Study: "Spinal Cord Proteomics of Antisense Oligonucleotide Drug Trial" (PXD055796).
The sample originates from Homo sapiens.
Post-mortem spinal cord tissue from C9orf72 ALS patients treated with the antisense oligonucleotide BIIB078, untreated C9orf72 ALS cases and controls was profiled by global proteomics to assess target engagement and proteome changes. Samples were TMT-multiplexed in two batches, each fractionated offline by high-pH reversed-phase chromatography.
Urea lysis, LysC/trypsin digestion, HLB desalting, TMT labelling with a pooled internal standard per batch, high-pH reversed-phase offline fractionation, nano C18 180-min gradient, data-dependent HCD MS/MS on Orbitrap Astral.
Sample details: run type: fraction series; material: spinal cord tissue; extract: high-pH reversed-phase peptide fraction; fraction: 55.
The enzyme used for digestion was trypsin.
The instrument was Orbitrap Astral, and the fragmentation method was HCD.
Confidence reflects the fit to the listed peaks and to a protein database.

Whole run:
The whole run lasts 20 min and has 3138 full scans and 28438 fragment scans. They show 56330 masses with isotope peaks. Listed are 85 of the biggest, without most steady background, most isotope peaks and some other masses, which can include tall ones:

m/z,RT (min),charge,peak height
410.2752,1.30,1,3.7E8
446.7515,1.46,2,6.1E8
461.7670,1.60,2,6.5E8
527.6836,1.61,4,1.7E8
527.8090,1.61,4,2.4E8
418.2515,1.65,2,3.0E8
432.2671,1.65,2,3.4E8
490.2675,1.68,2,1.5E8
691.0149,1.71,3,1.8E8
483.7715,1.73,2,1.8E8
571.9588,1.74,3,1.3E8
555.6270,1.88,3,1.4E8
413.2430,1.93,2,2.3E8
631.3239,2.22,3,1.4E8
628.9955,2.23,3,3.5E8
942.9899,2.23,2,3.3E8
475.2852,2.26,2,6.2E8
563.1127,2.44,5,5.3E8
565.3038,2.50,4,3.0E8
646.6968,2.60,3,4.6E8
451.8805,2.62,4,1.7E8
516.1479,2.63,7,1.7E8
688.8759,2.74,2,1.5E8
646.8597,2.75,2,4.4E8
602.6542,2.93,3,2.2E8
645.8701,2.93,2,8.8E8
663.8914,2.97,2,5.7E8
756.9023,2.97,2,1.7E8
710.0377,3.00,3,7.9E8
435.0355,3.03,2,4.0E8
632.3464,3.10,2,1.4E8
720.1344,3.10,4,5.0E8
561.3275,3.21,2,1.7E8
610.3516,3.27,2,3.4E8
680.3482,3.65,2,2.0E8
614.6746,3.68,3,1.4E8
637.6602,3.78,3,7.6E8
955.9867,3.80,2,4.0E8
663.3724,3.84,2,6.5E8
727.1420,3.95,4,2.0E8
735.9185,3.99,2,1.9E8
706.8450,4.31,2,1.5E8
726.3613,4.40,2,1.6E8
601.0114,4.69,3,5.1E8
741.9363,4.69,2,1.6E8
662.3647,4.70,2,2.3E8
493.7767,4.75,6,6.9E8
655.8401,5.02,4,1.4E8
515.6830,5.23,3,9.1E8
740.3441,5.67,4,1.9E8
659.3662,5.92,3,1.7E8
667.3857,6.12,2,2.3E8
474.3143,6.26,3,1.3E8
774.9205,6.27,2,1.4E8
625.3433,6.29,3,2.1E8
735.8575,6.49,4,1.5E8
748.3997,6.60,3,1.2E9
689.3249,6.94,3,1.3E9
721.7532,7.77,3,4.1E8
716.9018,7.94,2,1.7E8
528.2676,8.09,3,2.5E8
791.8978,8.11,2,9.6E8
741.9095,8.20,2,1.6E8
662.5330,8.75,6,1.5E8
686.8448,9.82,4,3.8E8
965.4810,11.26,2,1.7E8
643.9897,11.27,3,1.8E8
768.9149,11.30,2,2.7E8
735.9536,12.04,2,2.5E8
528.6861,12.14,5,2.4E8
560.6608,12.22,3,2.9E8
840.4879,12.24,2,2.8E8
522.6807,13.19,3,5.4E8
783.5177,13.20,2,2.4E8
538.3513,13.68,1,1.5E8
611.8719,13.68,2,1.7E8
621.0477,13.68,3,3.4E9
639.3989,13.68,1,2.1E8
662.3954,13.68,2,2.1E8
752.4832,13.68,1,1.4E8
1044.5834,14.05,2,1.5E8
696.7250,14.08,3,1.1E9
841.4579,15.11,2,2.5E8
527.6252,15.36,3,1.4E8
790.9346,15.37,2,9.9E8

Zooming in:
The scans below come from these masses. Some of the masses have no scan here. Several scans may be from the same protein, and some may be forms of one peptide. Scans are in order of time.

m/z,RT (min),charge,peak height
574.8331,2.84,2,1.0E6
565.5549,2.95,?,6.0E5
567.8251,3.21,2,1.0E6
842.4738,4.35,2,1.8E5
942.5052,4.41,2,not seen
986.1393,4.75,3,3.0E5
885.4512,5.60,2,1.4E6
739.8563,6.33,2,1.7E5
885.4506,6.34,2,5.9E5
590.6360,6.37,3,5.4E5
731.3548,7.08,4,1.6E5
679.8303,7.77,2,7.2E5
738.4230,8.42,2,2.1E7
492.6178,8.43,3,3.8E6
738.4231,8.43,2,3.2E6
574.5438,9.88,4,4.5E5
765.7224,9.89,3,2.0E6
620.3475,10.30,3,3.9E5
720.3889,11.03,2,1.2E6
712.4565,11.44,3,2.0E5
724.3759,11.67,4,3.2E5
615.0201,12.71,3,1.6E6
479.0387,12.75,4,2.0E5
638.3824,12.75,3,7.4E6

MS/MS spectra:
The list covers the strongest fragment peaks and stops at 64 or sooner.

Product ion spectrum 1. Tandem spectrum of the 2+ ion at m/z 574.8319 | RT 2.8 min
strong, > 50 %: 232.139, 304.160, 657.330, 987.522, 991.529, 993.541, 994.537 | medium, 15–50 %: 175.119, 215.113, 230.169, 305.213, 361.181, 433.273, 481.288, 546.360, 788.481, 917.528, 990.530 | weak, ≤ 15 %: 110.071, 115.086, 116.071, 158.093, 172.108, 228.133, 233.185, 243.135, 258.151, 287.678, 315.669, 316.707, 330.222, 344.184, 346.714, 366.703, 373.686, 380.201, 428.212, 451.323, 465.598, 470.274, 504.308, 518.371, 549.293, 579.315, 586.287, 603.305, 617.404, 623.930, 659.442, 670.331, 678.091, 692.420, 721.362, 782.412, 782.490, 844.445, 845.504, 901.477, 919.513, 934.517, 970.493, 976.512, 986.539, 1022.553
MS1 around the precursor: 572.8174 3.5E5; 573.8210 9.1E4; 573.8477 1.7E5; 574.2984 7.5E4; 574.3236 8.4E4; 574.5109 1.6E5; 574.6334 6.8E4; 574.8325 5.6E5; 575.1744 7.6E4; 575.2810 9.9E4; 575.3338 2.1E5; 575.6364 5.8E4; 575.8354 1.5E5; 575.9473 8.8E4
Putative peptide: (+304.21)-QLLEEGR
Match confidence: 0.98
Ions assigned: y2 at 232.139 | y1 at 175.119 | y3 at 361.181 | b1 at 433.273 | b4 at 788.481 | b2 at 546.360 | tag ion at 305.213 | y2-NH3 at 215.113 | b5 at 917.528 | b3 at 659.442 | a2 at 518.371 | y1-NH3 at 158.093 | y5-NH3 at 586.287 | y5 at 603.305

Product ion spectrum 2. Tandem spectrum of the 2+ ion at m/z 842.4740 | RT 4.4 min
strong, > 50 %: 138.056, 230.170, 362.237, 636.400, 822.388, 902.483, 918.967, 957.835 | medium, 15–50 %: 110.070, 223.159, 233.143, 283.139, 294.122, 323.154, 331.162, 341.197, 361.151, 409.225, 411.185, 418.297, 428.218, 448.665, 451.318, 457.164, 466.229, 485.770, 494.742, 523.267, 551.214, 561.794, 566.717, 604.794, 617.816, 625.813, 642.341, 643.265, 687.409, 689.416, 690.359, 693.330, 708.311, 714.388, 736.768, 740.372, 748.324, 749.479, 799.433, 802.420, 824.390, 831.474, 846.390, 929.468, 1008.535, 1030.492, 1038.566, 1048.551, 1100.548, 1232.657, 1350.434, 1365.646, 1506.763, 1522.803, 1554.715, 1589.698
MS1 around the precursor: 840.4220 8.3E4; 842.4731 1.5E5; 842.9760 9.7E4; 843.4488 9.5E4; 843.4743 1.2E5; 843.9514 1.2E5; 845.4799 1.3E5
Putative peptide: (+304.21)-GESDELIGQK(+304.21)
Match confidence: 0.80
Ions assigned: b5 at 822.388 | b1 at 362.237 | y3 at 636.400 | y4 at 749.479 | b7 at 1048.551 | y1 at 451.318 | b4 at 693.330

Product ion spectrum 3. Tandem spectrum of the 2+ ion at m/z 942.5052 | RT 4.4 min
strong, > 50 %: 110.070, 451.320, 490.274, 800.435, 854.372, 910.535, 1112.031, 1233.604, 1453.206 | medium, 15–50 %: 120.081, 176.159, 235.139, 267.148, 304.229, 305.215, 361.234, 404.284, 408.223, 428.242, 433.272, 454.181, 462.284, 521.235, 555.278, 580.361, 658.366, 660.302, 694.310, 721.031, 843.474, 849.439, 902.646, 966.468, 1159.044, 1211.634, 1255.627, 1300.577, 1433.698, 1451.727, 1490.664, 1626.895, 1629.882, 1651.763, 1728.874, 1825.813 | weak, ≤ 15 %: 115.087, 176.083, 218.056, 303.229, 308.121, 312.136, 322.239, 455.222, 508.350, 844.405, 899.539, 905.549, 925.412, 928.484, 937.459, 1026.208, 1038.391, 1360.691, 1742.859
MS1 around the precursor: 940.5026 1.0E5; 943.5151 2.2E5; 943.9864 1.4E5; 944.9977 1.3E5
Putative peptide: (+304.21)-QPVADDTC(+57.02)LEK(+304.21)
Match confidence: 0.90
Ions assigned: y1 at 451.320 | tag ion at 305.215 | b1 at 433.272 | b10 at 1433.698 | y10 at 1451.727 | y2 at 580.361 | y8 at 1255.627

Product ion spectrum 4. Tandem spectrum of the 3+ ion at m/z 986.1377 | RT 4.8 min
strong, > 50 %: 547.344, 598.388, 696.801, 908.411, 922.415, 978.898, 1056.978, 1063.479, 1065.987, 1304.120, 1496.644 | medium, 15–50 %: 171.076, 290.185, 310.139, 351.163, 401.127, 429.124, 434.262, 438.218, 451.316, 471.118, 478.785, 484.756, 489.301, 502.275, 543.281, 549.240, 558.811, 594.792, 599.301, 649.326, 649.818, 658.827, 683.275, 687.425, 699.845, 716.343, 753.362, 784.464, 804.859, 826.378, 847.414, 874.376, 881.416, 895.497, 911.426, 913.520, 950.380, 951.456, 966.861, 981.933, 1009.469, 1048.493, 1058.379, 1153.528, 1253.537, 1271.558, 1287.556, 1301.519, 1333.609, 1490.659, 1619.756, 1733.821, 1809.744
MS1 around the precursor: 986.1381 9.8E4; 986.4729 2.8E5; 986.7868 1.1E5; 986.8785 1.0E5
Putative peptide: (+304.21)-SQLESHSDQN(+0.98)M(+15.99)HQAEEWFK(+304.21)
Match confidence: 0.75
Ions assigned: b13²⁺ at 922.415 | y2 at 598.388 | b10²⁺ at 716.343 | b6-H2O²⁺ at 484.756 | b9²⁺ at 658.827 | b8²⁺ at 594.792 | y4-H2O at 895.497 | b9-H2O²⁺ at 649.818 | y1 at 451.316 | b18²⁺ at 1253.537 | y16-H2O²⁺ at 1153.528 | y4 at 913.520 | y3 at 784.464

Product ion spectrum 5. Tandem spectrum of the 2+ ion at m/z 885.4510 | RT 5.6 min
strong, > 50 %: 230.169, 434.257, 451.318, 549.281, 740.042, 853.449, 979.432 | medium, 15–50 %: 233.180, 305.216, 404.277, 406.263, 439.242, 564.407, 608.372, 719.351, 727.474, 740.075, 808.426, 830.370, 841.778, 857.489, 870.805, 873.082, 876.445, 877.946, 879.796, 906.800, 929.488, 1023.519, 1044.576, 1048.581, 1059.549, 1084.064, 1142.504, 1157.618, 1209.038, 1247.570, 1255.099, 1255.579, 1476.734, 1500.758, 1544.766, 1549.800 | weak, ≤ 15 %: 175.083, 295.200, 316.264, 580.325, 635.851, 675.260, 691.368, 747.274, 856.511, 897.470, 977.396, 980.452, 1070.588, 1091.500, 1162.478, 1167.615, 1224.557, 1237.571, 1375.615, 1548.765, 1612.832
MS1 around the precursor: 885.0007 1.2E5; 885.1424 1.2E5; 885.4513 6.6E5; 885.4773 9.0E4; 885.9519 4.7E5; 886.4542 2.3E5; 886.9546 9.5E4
Putative peptide: (+304.21)-EDSM(+15.99)MEYLK(+304.21)
Match confidence: 0.55
Next best: (+304.21)-EDSMM(+15.99)EYLK(+304.21) 0.45
Same sequence; the site is what is uncertain.
Ions assigned (best match): y1 at 451.318 | b2 at 549.281 | b6-CH4SO at 979.432 | b1 at 434.257 | precursor-CH4SO²⁺ at 853.449 | y3 at 727.474 | y2 at 564.407 | a1 at 406.263 | b7-CH4SO at 1142.504 | b8-CH4SO at 1255.579 | y7-CH4SO at 1157.618 | tag ion at 305.216 | precursor-H2O²⁺ at 876.445 | b4-CH4SO at 719.351 | y4 at 856.511 | y6-CH4SO at 1070.588

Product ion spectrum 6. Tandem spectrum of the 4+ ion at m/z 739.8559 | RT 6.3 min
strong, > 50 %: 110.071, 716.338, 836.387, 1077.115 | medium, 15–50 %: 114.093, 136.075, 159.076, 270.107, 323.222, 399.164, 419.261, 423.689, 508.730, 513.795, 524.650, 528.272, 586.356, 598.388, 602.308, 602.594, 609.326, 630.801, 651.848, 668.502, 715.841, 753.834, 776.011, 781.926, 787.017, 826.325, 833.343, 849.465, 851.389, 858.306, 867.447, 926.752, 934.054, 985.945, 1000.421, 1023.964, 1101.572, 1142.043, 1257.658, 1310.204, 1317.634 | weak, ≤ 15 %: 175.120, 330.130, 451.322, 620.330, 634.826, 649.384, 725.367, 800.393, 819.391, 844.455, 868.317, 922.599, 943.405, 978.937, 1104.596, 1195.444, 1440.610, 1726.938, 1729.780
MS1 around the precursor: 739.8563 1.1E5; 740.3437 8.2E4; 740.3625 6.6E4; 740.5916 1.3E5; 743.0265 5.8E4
Putative peptide: (+304.21)-SQLESHSDQN(+0.98)M(+15.99)HQAEEWFK(+304.21)
Match confidence: 0.15
Next best: (+304.21)-SQLESHSDQ(+0.98)NM(+15.99)HQAEEWFK(+304.21) 0.10
Same sequence; the site is what is uncertain.
Ions assigned (best match): b10²⁺ at 716.338 | imm(H) at 110.071 | b5 at 849.465 | b17³⁺ at 787.017 | b7-H2O²⁺ at 528.272 | y13²⁺ at 985.945 | y2 at 598.388 | internal AEE at 330.130 | y1 at 451.322

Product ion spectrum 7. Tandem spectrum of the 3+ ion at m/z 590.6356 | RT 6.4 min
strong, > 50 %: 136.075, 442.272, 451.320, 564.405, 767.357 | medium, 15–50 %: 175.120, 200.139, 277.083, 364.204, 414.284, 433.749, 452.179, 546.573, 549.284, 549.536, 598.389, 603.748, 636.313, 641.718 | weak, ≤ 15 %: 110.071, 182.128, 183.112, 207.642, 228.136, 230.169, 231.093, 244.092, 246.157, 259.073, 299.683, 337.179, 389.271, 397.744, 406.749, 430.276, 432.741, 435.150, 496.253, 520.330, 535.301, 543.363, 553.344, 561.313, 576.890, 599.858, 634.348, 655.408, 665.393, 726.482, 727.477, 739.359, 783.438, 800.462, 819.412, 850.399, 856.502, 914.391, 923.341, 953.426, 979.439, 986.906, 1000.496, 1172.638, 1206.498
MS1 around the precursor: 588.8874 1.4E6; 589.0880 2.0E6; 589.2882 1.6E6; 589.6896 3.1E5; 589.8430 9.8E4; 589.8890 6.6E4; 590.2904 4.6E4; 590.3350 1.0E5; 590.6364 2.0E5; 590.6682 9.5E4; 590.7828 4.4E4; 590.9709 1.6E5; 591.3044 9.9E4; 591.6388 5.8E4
Putative peptide: (+304.21)-EDSMM(+15.99)EYLK(+304.21)
Match confidence: 0.98
Ions assigned: y1 at 451.320 | y2 at 564.405 | imm(Y) at 136.075 | b4 at 767.357 | b3 at 636.313 | b2 at 549.284 | b5-CH4SO at 850.399 | b6-CH4SO at 979.439 | b5 at 914.391 | a4 at 739.359 | y4 at 856.502 | b7 at 1206.498

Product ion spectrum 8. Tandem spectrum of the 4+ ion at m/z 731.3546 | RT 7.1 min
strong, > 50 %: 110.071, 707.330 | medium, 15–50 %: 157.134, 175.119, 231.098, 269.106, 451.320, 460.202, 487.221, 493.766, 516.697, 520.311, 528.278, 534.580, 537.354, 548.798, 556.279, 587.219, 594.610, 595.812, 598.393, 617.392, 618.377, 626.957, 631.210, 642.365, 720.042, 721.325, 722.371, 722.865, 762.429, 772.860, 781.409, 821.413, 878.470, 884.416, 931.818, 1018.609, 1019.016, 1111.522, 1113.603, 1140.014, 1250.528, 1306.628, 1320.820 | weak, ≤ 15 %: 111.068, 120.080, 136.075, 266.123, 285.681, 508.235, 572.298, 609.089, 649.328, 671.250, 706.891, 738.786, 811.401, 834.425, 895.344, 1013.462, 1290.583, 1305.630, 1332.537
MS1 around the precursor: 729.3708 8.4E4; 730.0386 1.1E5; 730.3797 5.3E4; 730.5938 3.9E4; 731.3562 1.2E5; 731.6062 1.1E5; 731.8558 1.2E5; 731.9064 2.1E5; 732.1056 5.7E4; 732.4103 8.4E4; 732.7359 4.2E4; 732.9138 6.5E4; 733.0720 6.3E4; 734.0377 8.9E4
Putative peptide: (+304.21)-SQLESHSDQN(-17.03)MHQAEEWFK(+304.21)
Match confidence: 0.25
Next best: (+304.21)-SQLESHSDQ(-17.03)NMHQAEEWFK(+304.21) 0.15
Same sequence; the site is what is uncertain.
Ions assigned (best match): imm(H) at 110.071 | b10²⁺ at 707.330 | b2 at 520.311 | b7-H2O²⁺ at 528.278 | b6²⁺ at 493.766 | b11²⁺ at 772.860 | b4 at 762.429 | y1 at 451.320 | y2 at 598.393 | y6-NH3²⁺ at 548.798 | y6 at 1113.603 | imm(F) at 120.080

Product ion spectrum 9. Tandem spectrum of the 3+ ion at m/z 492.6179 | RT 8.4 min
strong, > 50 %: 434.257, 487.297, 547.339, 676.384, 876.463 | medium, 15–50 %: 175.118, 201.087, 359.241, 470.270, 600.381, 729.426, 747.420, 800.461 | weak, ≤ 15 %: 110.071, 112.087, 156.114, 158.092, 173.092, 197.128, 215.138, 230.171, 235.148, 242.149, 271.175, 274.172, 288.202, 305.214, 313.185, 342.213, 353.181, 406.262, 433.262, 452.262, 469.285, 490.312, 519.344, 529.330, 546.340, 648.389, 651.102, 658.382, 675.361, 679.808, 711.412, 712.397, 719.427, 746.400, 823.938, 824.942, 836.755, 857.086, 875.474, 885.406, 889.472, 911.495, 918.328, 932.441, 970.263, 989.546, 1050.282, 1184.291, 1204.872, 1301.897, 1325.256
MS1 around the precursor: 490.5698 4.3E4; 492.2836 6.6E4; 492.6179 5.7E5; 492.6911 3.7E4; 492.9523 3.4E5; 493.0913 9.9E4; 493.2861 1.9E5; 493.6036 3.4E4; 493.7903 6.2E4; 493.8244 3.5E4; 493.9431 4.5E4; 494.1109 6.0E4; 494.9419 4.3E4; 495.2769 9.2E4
Putative peptide: (+304.21)-EIEAEIQALR
Match confidence: 0.99
Ions assigned: y4 at 487.297 | b3 at 676.384 | b1 at 434.257 | b5 at 876.463 | b2 at 547.339 | y5 at 600.381 | b4 at 747.420 | y3 at 359.241 | y1 at 175.118 | y6 at 729.426 | y7 at 800.461 | y4-NH3 at 470.270 | internal EA at 201.087 | y6-H2O at 711.412 | y2-NH3 at 271.175 | y2 at 288.202 | a1 at 406.262 | internal IQA at 313.185 | y1-NH3 at 158.092 | internal IQ at 242.149 | a2 at 519.344 | a3 at 648.389 | internal EA-CO at 173.092 | y3-NH3 at 342.213 | tag ion at 305.214 | b2-H2O at 529.330 | a4 at 719.427 | imm(R-NH3) at 112.087 | y6-NH3 at 712.397 | b6 at 989.546 | y4-H2O at 469.285 | y8-H2O at 911.495

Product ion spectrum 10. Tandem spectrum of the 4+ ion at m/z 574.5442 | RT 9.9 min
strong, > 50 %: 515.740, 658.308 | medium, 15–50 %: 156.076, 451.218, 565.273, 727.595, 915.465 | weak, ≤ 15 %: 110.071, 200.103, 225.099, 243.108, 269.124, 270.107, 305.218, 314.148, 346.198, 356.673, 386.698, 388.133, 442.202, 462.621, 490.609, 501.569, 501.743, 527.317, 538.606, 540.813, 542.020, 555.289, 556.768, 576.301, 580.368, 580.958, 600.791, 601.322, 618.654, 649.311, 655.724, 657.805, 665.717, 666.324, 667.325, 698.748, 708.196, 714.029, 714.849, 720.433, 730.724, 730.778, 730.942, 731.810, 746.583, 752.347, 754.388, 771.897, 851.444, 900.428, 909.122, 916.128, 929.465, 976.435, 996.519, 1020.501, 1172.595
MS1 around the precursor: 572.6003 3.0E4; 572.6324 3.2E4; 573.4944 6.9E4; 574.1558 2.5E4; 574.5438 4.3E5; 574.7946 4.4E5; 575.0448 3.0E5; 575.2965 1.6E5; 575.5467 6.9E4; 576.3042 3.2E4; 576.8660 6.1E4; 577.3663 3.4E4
Putative peptide: (+304.21)-SNHEEEVADLLAQIQASH
Match confidence: 0.99
Ions assigned: b9²⁺ at 658.308 | b6²⁺ at 515.740 | b7²⁺ at 565.273 | y1 at 156.076 | b5²⁺ at 451.218 | b10²⁺ at 714.849 | y3 at 314.148 | imm(H) at 110.071 | y5 at 555.289 | y2 at 243.108 | b4²⁺ at 386.698 | b8²⁺ at 600.791 | internal AQ at 200.103 | y7 at 754.388 | b7-NH3²⁺ at 556.768 | y2-H2O at 225.099 | y4 at 442.202 | internal EEE at 388.133 | y6-NH3 at 666.324

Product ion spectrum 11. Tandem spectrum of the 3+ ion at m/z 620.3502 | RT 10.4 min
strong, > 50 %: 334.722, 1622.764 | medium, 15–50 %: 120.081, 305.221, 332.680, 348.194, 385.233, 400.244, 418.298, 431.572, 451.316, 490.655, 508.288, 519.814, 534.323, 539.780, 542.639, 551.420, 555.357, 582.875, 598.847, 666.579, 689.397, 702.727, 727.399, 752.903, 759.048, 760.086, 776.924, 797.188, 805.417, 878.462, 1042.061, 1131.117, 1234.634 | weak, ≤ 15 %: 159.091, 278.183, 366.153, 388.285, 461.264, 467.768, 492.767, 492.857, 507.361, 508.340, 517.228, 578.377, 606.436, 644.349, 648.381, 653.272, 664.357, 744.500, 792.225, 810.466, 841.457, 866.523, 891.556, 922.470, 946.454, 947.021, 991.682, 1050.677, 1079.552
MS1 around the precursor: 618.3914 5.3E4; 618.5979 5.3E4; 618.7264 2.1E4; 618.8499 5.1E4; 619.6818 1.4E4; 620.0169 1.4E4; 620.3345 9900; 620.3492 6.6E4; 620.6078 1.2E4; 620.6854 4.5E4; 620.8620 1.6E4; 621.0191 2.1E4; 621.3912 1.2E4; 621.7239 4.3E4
Putative peptide: (+304.21)-LHLMFSLM(+15.99)DK(+304.21)
Match confidence: 0.55
Next best: (+304.21)-LHLM(+15.99)FSLMDK(+304.21) 0.30
Same sequence; the site is what is uncertain.
Ions assigned (best match): b3²⁺ at 334.722 | b2 at 555.357 | y1 at 451.316 | b1 at 418.298 | b4²⁺ at 400.244 | internal FSL at 348.194 | imm(F) at 120.081 | b6-H2O²⁺ at 508.288 | b2²⁺ at 278.183

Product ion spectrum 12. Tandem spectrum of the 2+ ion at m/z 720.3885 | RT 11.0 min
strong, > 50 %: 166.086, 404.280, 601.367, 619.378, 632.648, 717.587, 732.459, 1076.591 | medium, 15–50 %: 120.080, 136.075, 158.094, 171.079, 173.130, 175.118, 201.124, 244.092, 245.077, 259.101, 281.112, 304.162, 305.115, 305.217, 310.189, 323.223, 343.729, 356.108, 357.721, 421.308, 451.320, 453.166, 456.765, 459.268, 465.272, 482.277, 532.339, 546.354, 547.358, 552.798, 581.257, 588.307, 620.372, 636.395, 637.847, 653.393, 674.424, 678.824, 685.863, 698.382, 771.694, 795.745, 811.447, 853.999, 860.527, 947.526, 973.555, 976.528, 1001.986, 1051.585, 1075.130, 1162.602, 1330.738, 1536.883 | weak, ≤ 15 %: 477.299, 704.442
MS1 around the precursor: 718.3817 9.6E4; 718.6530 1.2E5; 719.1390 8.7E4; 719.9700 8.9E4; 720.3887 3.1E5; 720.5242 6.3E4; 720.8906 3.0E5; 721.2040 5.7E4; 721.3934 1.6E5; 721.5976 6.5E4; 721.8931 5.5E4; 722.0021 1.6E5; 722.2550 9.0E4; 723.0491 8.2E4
Putative peptide: (+304.21)-VQSLQDEVAF
Match confidence: 0.99
Ions assigned: b4 at 732.459 | b1 at 404.280 | b3-H2O at 601.367 | b3 at 619.378 | y1 at 166.086 | imm(F) at 120.080 | b2 at 532.339 | b5 at 860.527

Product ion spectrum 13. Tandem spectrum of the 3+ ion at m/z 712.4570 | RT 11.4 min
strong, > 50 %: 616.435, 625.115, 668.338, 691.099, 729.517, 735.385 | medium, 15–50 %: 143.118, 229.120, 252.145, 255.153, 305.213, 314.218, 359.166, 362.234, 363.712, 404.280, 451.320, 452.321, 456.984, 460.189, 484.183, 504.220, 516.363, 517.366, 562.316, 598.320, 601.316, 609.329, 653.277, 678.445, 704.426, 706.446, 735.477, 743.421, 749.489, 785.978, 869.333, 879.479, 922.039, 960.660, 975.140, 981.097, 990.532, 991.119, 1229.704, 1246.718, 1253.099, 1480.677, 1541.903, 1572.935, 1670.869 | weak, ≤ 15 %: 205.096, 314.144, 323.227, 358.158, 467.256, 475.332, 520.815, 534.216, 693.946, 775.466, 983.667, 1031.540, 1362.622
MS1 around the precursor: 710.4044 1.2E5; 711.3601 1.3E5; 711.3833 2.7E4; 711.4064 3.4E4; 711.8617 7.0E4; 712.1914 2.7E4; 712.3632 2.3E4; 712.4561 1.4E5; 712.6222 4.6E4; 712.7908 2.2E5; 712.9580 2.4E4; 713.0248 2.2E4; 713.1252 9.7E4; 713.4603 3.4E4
Putative peptide: (+304.21)-VIVIPVGIGPHANLK(+304.21)
Match confidence: 0.99
Ions assigned: b4 at 729.517 | b3 at 616.435 | b1 at 404.280 | y3 at 678.445 | b2 at 517.366 | y1 at 451.320 | y4 at 749.489 | tag ion at 305.213 | precursor-H2O³⁺ at 706.446 | b11²⁺ at 693.946 | y7²⁺ at 520.815

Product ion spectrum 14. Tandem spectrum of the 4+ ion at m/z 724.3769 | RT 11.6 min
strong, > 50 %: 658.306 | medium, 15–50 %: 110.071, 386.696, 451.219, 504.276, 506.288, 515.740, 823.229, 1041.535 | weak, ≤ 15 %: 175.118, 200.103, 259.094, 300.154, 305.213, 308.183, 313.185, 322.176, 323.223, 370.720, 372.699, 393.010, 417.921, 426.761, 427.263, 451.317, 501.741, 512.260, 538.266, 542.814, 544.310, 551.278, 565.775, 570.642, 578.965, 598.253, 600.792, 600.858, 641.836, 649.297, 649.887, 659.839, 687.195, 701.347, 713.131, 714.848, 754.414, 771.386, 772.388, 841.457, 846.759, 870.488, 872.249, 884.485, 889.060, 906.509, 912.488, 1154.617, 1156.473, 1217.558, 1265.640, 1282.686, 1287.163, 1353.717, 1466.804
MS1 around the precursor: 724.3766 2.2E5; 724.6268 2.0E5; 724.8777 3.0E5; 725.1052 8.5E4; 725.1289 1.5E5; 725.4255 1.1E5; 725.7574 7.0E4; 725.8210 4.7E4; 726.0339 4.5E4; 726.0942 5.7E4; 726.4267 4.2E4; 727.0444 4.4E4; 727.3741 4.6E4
Relative to scan 10, this peptide measures about 599.33 Da heavier. Shared peaks include that scan's b4²⁺, b5²⁺, b6²⁺, b8²⁺, b9²⁺ and b10²⁺. Moved by the same mass: scan 10's y4 to 1041.535 (y9 here), y5 to 1154.617 (y10 here), y7 to 1353.717 (y12 here).
Putative peptide: (+304.21)-SNHEEEVADLLAQIQ(+0.98)ASHITVER
Match confidence: 0.99
Ions assigned: b9²⁺ at 658.306 | b6²⁺ at 515.740 | b5²⁺ at 451.219 | imm(H) at 110.071 | b4²⁺ at 386.696 | b2 at 506.288 | y9 at 1041.535 | y4 at 504.276 | y8 at 912.488 | y10 at 1154.617 | y7 at 841.457 | y1 at 175.118 | y11 at 1282.686 | y12 at 1353.717 | y6 at 754.414 | y9-H2O²⁺ at 512.260 | tag ion at 305.213 | y13 at 1466.804 | b3²⁺ at 322.176 | internal AQ at 200.103 | y11²⁺ at 641.836 | internal EVA at 300.154 | b21-H2O²⁺ at 1287.163 | y11-NH3 at 1265.640 | internal LAQ at 313.185 | b4 at 772.388 | b11²⁺ at 771.386 | internal EE at 259.094 | b9-H2O²⁺ at 649.297 | b10²⁺ at 714.848 | b8²⁺ at 600.792

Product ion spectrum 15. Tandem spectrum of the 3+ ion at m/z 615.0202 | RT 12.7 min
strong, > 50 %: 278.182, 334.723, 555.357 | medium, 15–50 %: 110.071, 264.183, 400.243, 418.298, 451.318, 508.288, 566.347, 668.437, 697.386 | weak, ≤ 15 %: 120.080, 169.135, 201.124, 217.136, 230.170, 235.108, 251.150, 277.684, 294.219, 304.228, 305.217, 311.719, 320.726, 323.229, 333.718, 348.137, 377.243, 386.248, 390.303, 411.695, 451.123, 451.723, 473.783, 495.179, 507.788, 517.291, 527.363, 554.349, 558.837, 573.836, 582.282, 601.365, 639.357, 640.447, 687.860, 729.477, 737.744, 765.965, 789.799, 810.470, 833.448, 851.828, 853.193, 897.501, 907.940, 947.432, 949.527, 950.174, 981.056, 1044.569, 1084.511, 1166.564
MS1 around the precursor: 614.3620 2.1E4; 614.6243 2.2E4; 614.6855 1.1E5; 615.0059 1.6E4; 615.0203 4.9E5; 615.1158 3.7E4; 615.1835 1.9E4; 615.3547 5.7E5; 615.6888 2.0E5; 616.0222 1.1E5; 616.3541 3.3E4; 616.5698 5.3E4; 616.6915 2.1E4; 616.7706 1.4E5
Putative peptide: (+304.21)-LHLMFSLMDK(+304.21)
Match confidence: 0.99
Ions assigned: b3²⁺ at 334.723 | b2²⁺ at 278.182 | b2 at 555.357 | y3 at 697.386 | b1 at 418.298 | y2 at 566.347 | b6-H2O²⁺ at 508.288 | y1 at 451.318 | b4²⁺ at 400.243 | imm(H) at 110.071 | b3 at 668.437 | b6²⁺ at 517.291 | imm(F) at 120.080 | y4 at 810.470 | internal FS at 235.108 | b9-H2O²⁺ at 687.860 | internal SL at 201.124 | y5 at 897.501 | b8²⁺ at 639.357 | y6 at 1044.569 | a2 at 527.363 | a1 at 390.303 | a3 at 640.447 | internal HL at 251.150 | b5²⁺ at 473.783 | b7²⁺ at 573.836

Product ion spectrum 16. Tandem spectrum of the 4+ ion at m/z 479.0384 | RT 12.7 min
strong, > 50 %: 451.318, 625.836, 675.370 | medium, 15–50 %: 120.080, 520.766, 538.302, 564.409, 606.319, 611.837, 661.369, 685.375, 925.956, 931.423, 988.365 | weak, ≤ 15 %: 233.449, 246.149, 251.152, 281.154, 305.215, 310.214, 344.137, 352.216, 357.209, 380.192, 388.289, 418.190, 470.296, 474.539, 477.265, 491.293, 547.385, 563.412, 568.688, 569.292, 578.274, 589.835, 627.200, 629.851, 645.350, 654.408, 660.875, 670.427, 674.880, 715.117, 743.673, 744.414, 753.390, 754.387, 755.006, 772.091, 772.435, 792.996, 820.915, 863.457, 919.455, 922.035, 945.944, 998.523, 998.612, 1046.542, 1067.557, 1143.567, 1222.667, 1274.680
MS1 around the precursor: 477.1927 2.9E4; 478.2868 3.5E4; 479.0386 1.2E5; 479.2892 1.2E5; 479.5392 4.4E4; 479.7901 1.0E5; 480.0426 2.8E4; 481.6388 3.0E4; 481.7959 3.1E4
Putative peptide: (+304.21)-WDFMRPIVLK(+304.21)
Match confidence: 0.99
Ions assigned: b8²⁺ at 675.370 | y1 at 451.318 | b7²⁺ at 625.836 | b2 at 606.319 | b5²⁺ at 520.766 | imm(F) at 120.080 | y2 at 564.409 | tag ion at 305.215 | y8²⁺ at 654.408 | b6²⁺ at 569.292 | internal PIV at 310.214 | precursor-H2O⁴⁺ at 474.539 | b1 at 491.293 | b3 at 753.390 | y2-NH3 at 547.385

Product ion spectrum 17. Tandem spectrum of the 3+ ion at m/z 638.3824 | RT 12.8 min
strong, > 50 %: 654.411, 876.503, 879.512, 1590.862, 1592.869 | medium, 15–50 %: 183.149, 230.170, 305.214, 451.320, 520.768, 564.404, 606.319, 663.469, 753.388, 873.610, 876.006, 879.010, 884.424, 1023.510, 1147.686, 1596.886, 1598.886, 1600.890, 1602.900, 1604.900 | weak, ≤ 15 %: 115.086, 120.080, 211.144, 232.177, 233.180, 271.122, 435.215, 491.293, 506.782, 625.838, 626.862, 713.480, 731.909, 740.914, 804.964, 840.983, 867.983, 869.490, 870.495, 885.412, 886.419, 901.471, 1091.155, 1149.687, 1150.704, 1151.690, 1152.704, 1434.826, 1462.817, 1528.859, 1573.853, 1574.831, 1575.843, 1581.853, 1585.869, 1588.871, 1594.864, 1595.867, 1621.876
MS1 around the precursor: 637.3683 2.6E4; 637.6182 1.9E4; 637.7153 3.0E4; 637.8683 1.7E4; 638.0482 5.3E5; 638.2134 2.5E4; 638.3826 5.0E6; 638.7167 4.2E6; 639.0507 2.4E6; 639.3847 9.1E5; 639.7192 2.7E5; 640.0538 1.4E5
The same neutral mass as scan 16, in a different charge state and at about the same time. Recurring here: scan 16's b1, b2, b3, b5²⁺, b7²⁺, y1, y2 and y8²⁺.
Putative peptide: (+304.21)-WDFMRPIVLK(+304.21)
Match confidence: 0.99
Ions assigned: y8²⁺ at 654.411 | b2 at 606.319 | y1 at 451.320 | y5 at 873.610 | b3 at 753.388 | y2 at 564.404 | y3 at 663.469 | tag ion at 305.214 | b5-NH3 at 1023.510 | b5²⁺ at 520.768 | b4 at 884.424 | internal FMR at 435.215 | imm(F) at 120.080 | b9²⁺ at 731.909 | b1 at 491.293 | b7²⁺ at 625.838 | a9 at 1434.826 | b9 at 1462.817

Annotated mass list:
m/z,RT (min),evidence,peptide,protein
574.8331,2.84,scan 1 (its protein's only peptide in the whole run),(+304.21)-QLLEEGR,MAN2B2 (rests on one peptide)
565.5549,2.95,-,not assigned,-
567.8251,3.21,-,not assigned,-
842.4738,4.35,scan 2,(+304.21)-GESDELIGQK(+304.21) (uncertain),"TPI1, if the peptide is right"
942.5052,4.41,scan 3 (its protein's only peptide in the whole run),(+304.21)-QPVADDTC(+57.02)LEK(+304.21),BRAT1 (rests on one peptide)
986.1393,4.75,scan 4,(+304.21)-SQLESHSDQN(+0.98)M(+15.99)HQAEEWFK(+304.21) (uncertain),"NEFM, if the peptide is right"
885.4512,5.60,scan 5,(+304.21)-EDSM(+15.99)MEYLK(+304.21) (site uncertain),RDX
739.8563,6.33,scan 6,(+304.21)-SQLESHSDQN(+0.98)M(+15.99)HQAEEWFK(+304.21) (only a guess),"NEFM, if the peptide is right"
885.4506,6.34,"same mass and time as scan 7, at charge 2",(+304.21)-EDSMM(+15.99)EYLK(+304.21),RDX
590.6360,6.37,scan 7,(+304.21)-EDSMM(+15.99)EYLK(+304.21),RDX
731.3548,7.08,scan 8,(+304.21)-SQLESHSDQN(-17.03)MHQAEEWFK(+304.21) (only a guess),"NEFM, if the peptide is right"
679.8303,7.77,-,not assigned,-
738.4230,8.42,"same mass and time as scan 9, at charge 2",(+304.21)-EIEAEIQALR,NEFM
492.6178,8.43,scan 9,(+304.21)-EIEAEIQALR,NEFM
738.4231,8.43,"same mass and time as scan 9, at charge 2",(+304.21)-EIEAEIQALR,NEFM
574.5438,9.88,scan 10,(+304.21)-SNHEEEVADLLAQIQASH,NEFM
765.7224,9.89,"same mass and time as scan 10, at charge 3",(+304.21)-SNHEEEVADLLAQIQASH,NEFM
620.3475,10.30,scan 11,(+304.21)-LHLMFSLM(+15.99)DK(+304.21) (site uncertain),CUL5
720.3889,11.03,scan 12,(+304.21)-VQSLQDEVAF,NEFM
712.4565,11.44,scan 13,(+304.21)-VIVIPVGIGPHANLK(+304.21),VWF
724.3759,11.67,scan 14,(+304.21)-SNHEEEVADLLAQIQ(+0.98)ASHITVER,NEFM
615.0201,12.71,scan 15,(+304.21)-LHLMFSLMDK(+304.21),CUL5
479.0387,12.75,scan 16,(+304.21)-WDFMRPIVLK(+304.21),CUL5
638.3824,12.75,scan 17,(+304.21)-WDFMRPIVLK(+304.21),CUL5

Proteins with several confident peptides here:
- Scans 9, 10, 12 and 14: 4 peptides of Neurofilament medium polypeptide (NEFM, P07197). These scans cover residues 128-137, 224-233 and 236-258 of its 916 residues. Scans 4, 6 and 8 may belong here too.
- Scans 11, 15, 16 and 17: 2 peptides of Cullin-5 (CUL5, Q93034). These scans cover residues 19-28 and 293-302 of its 780 residues.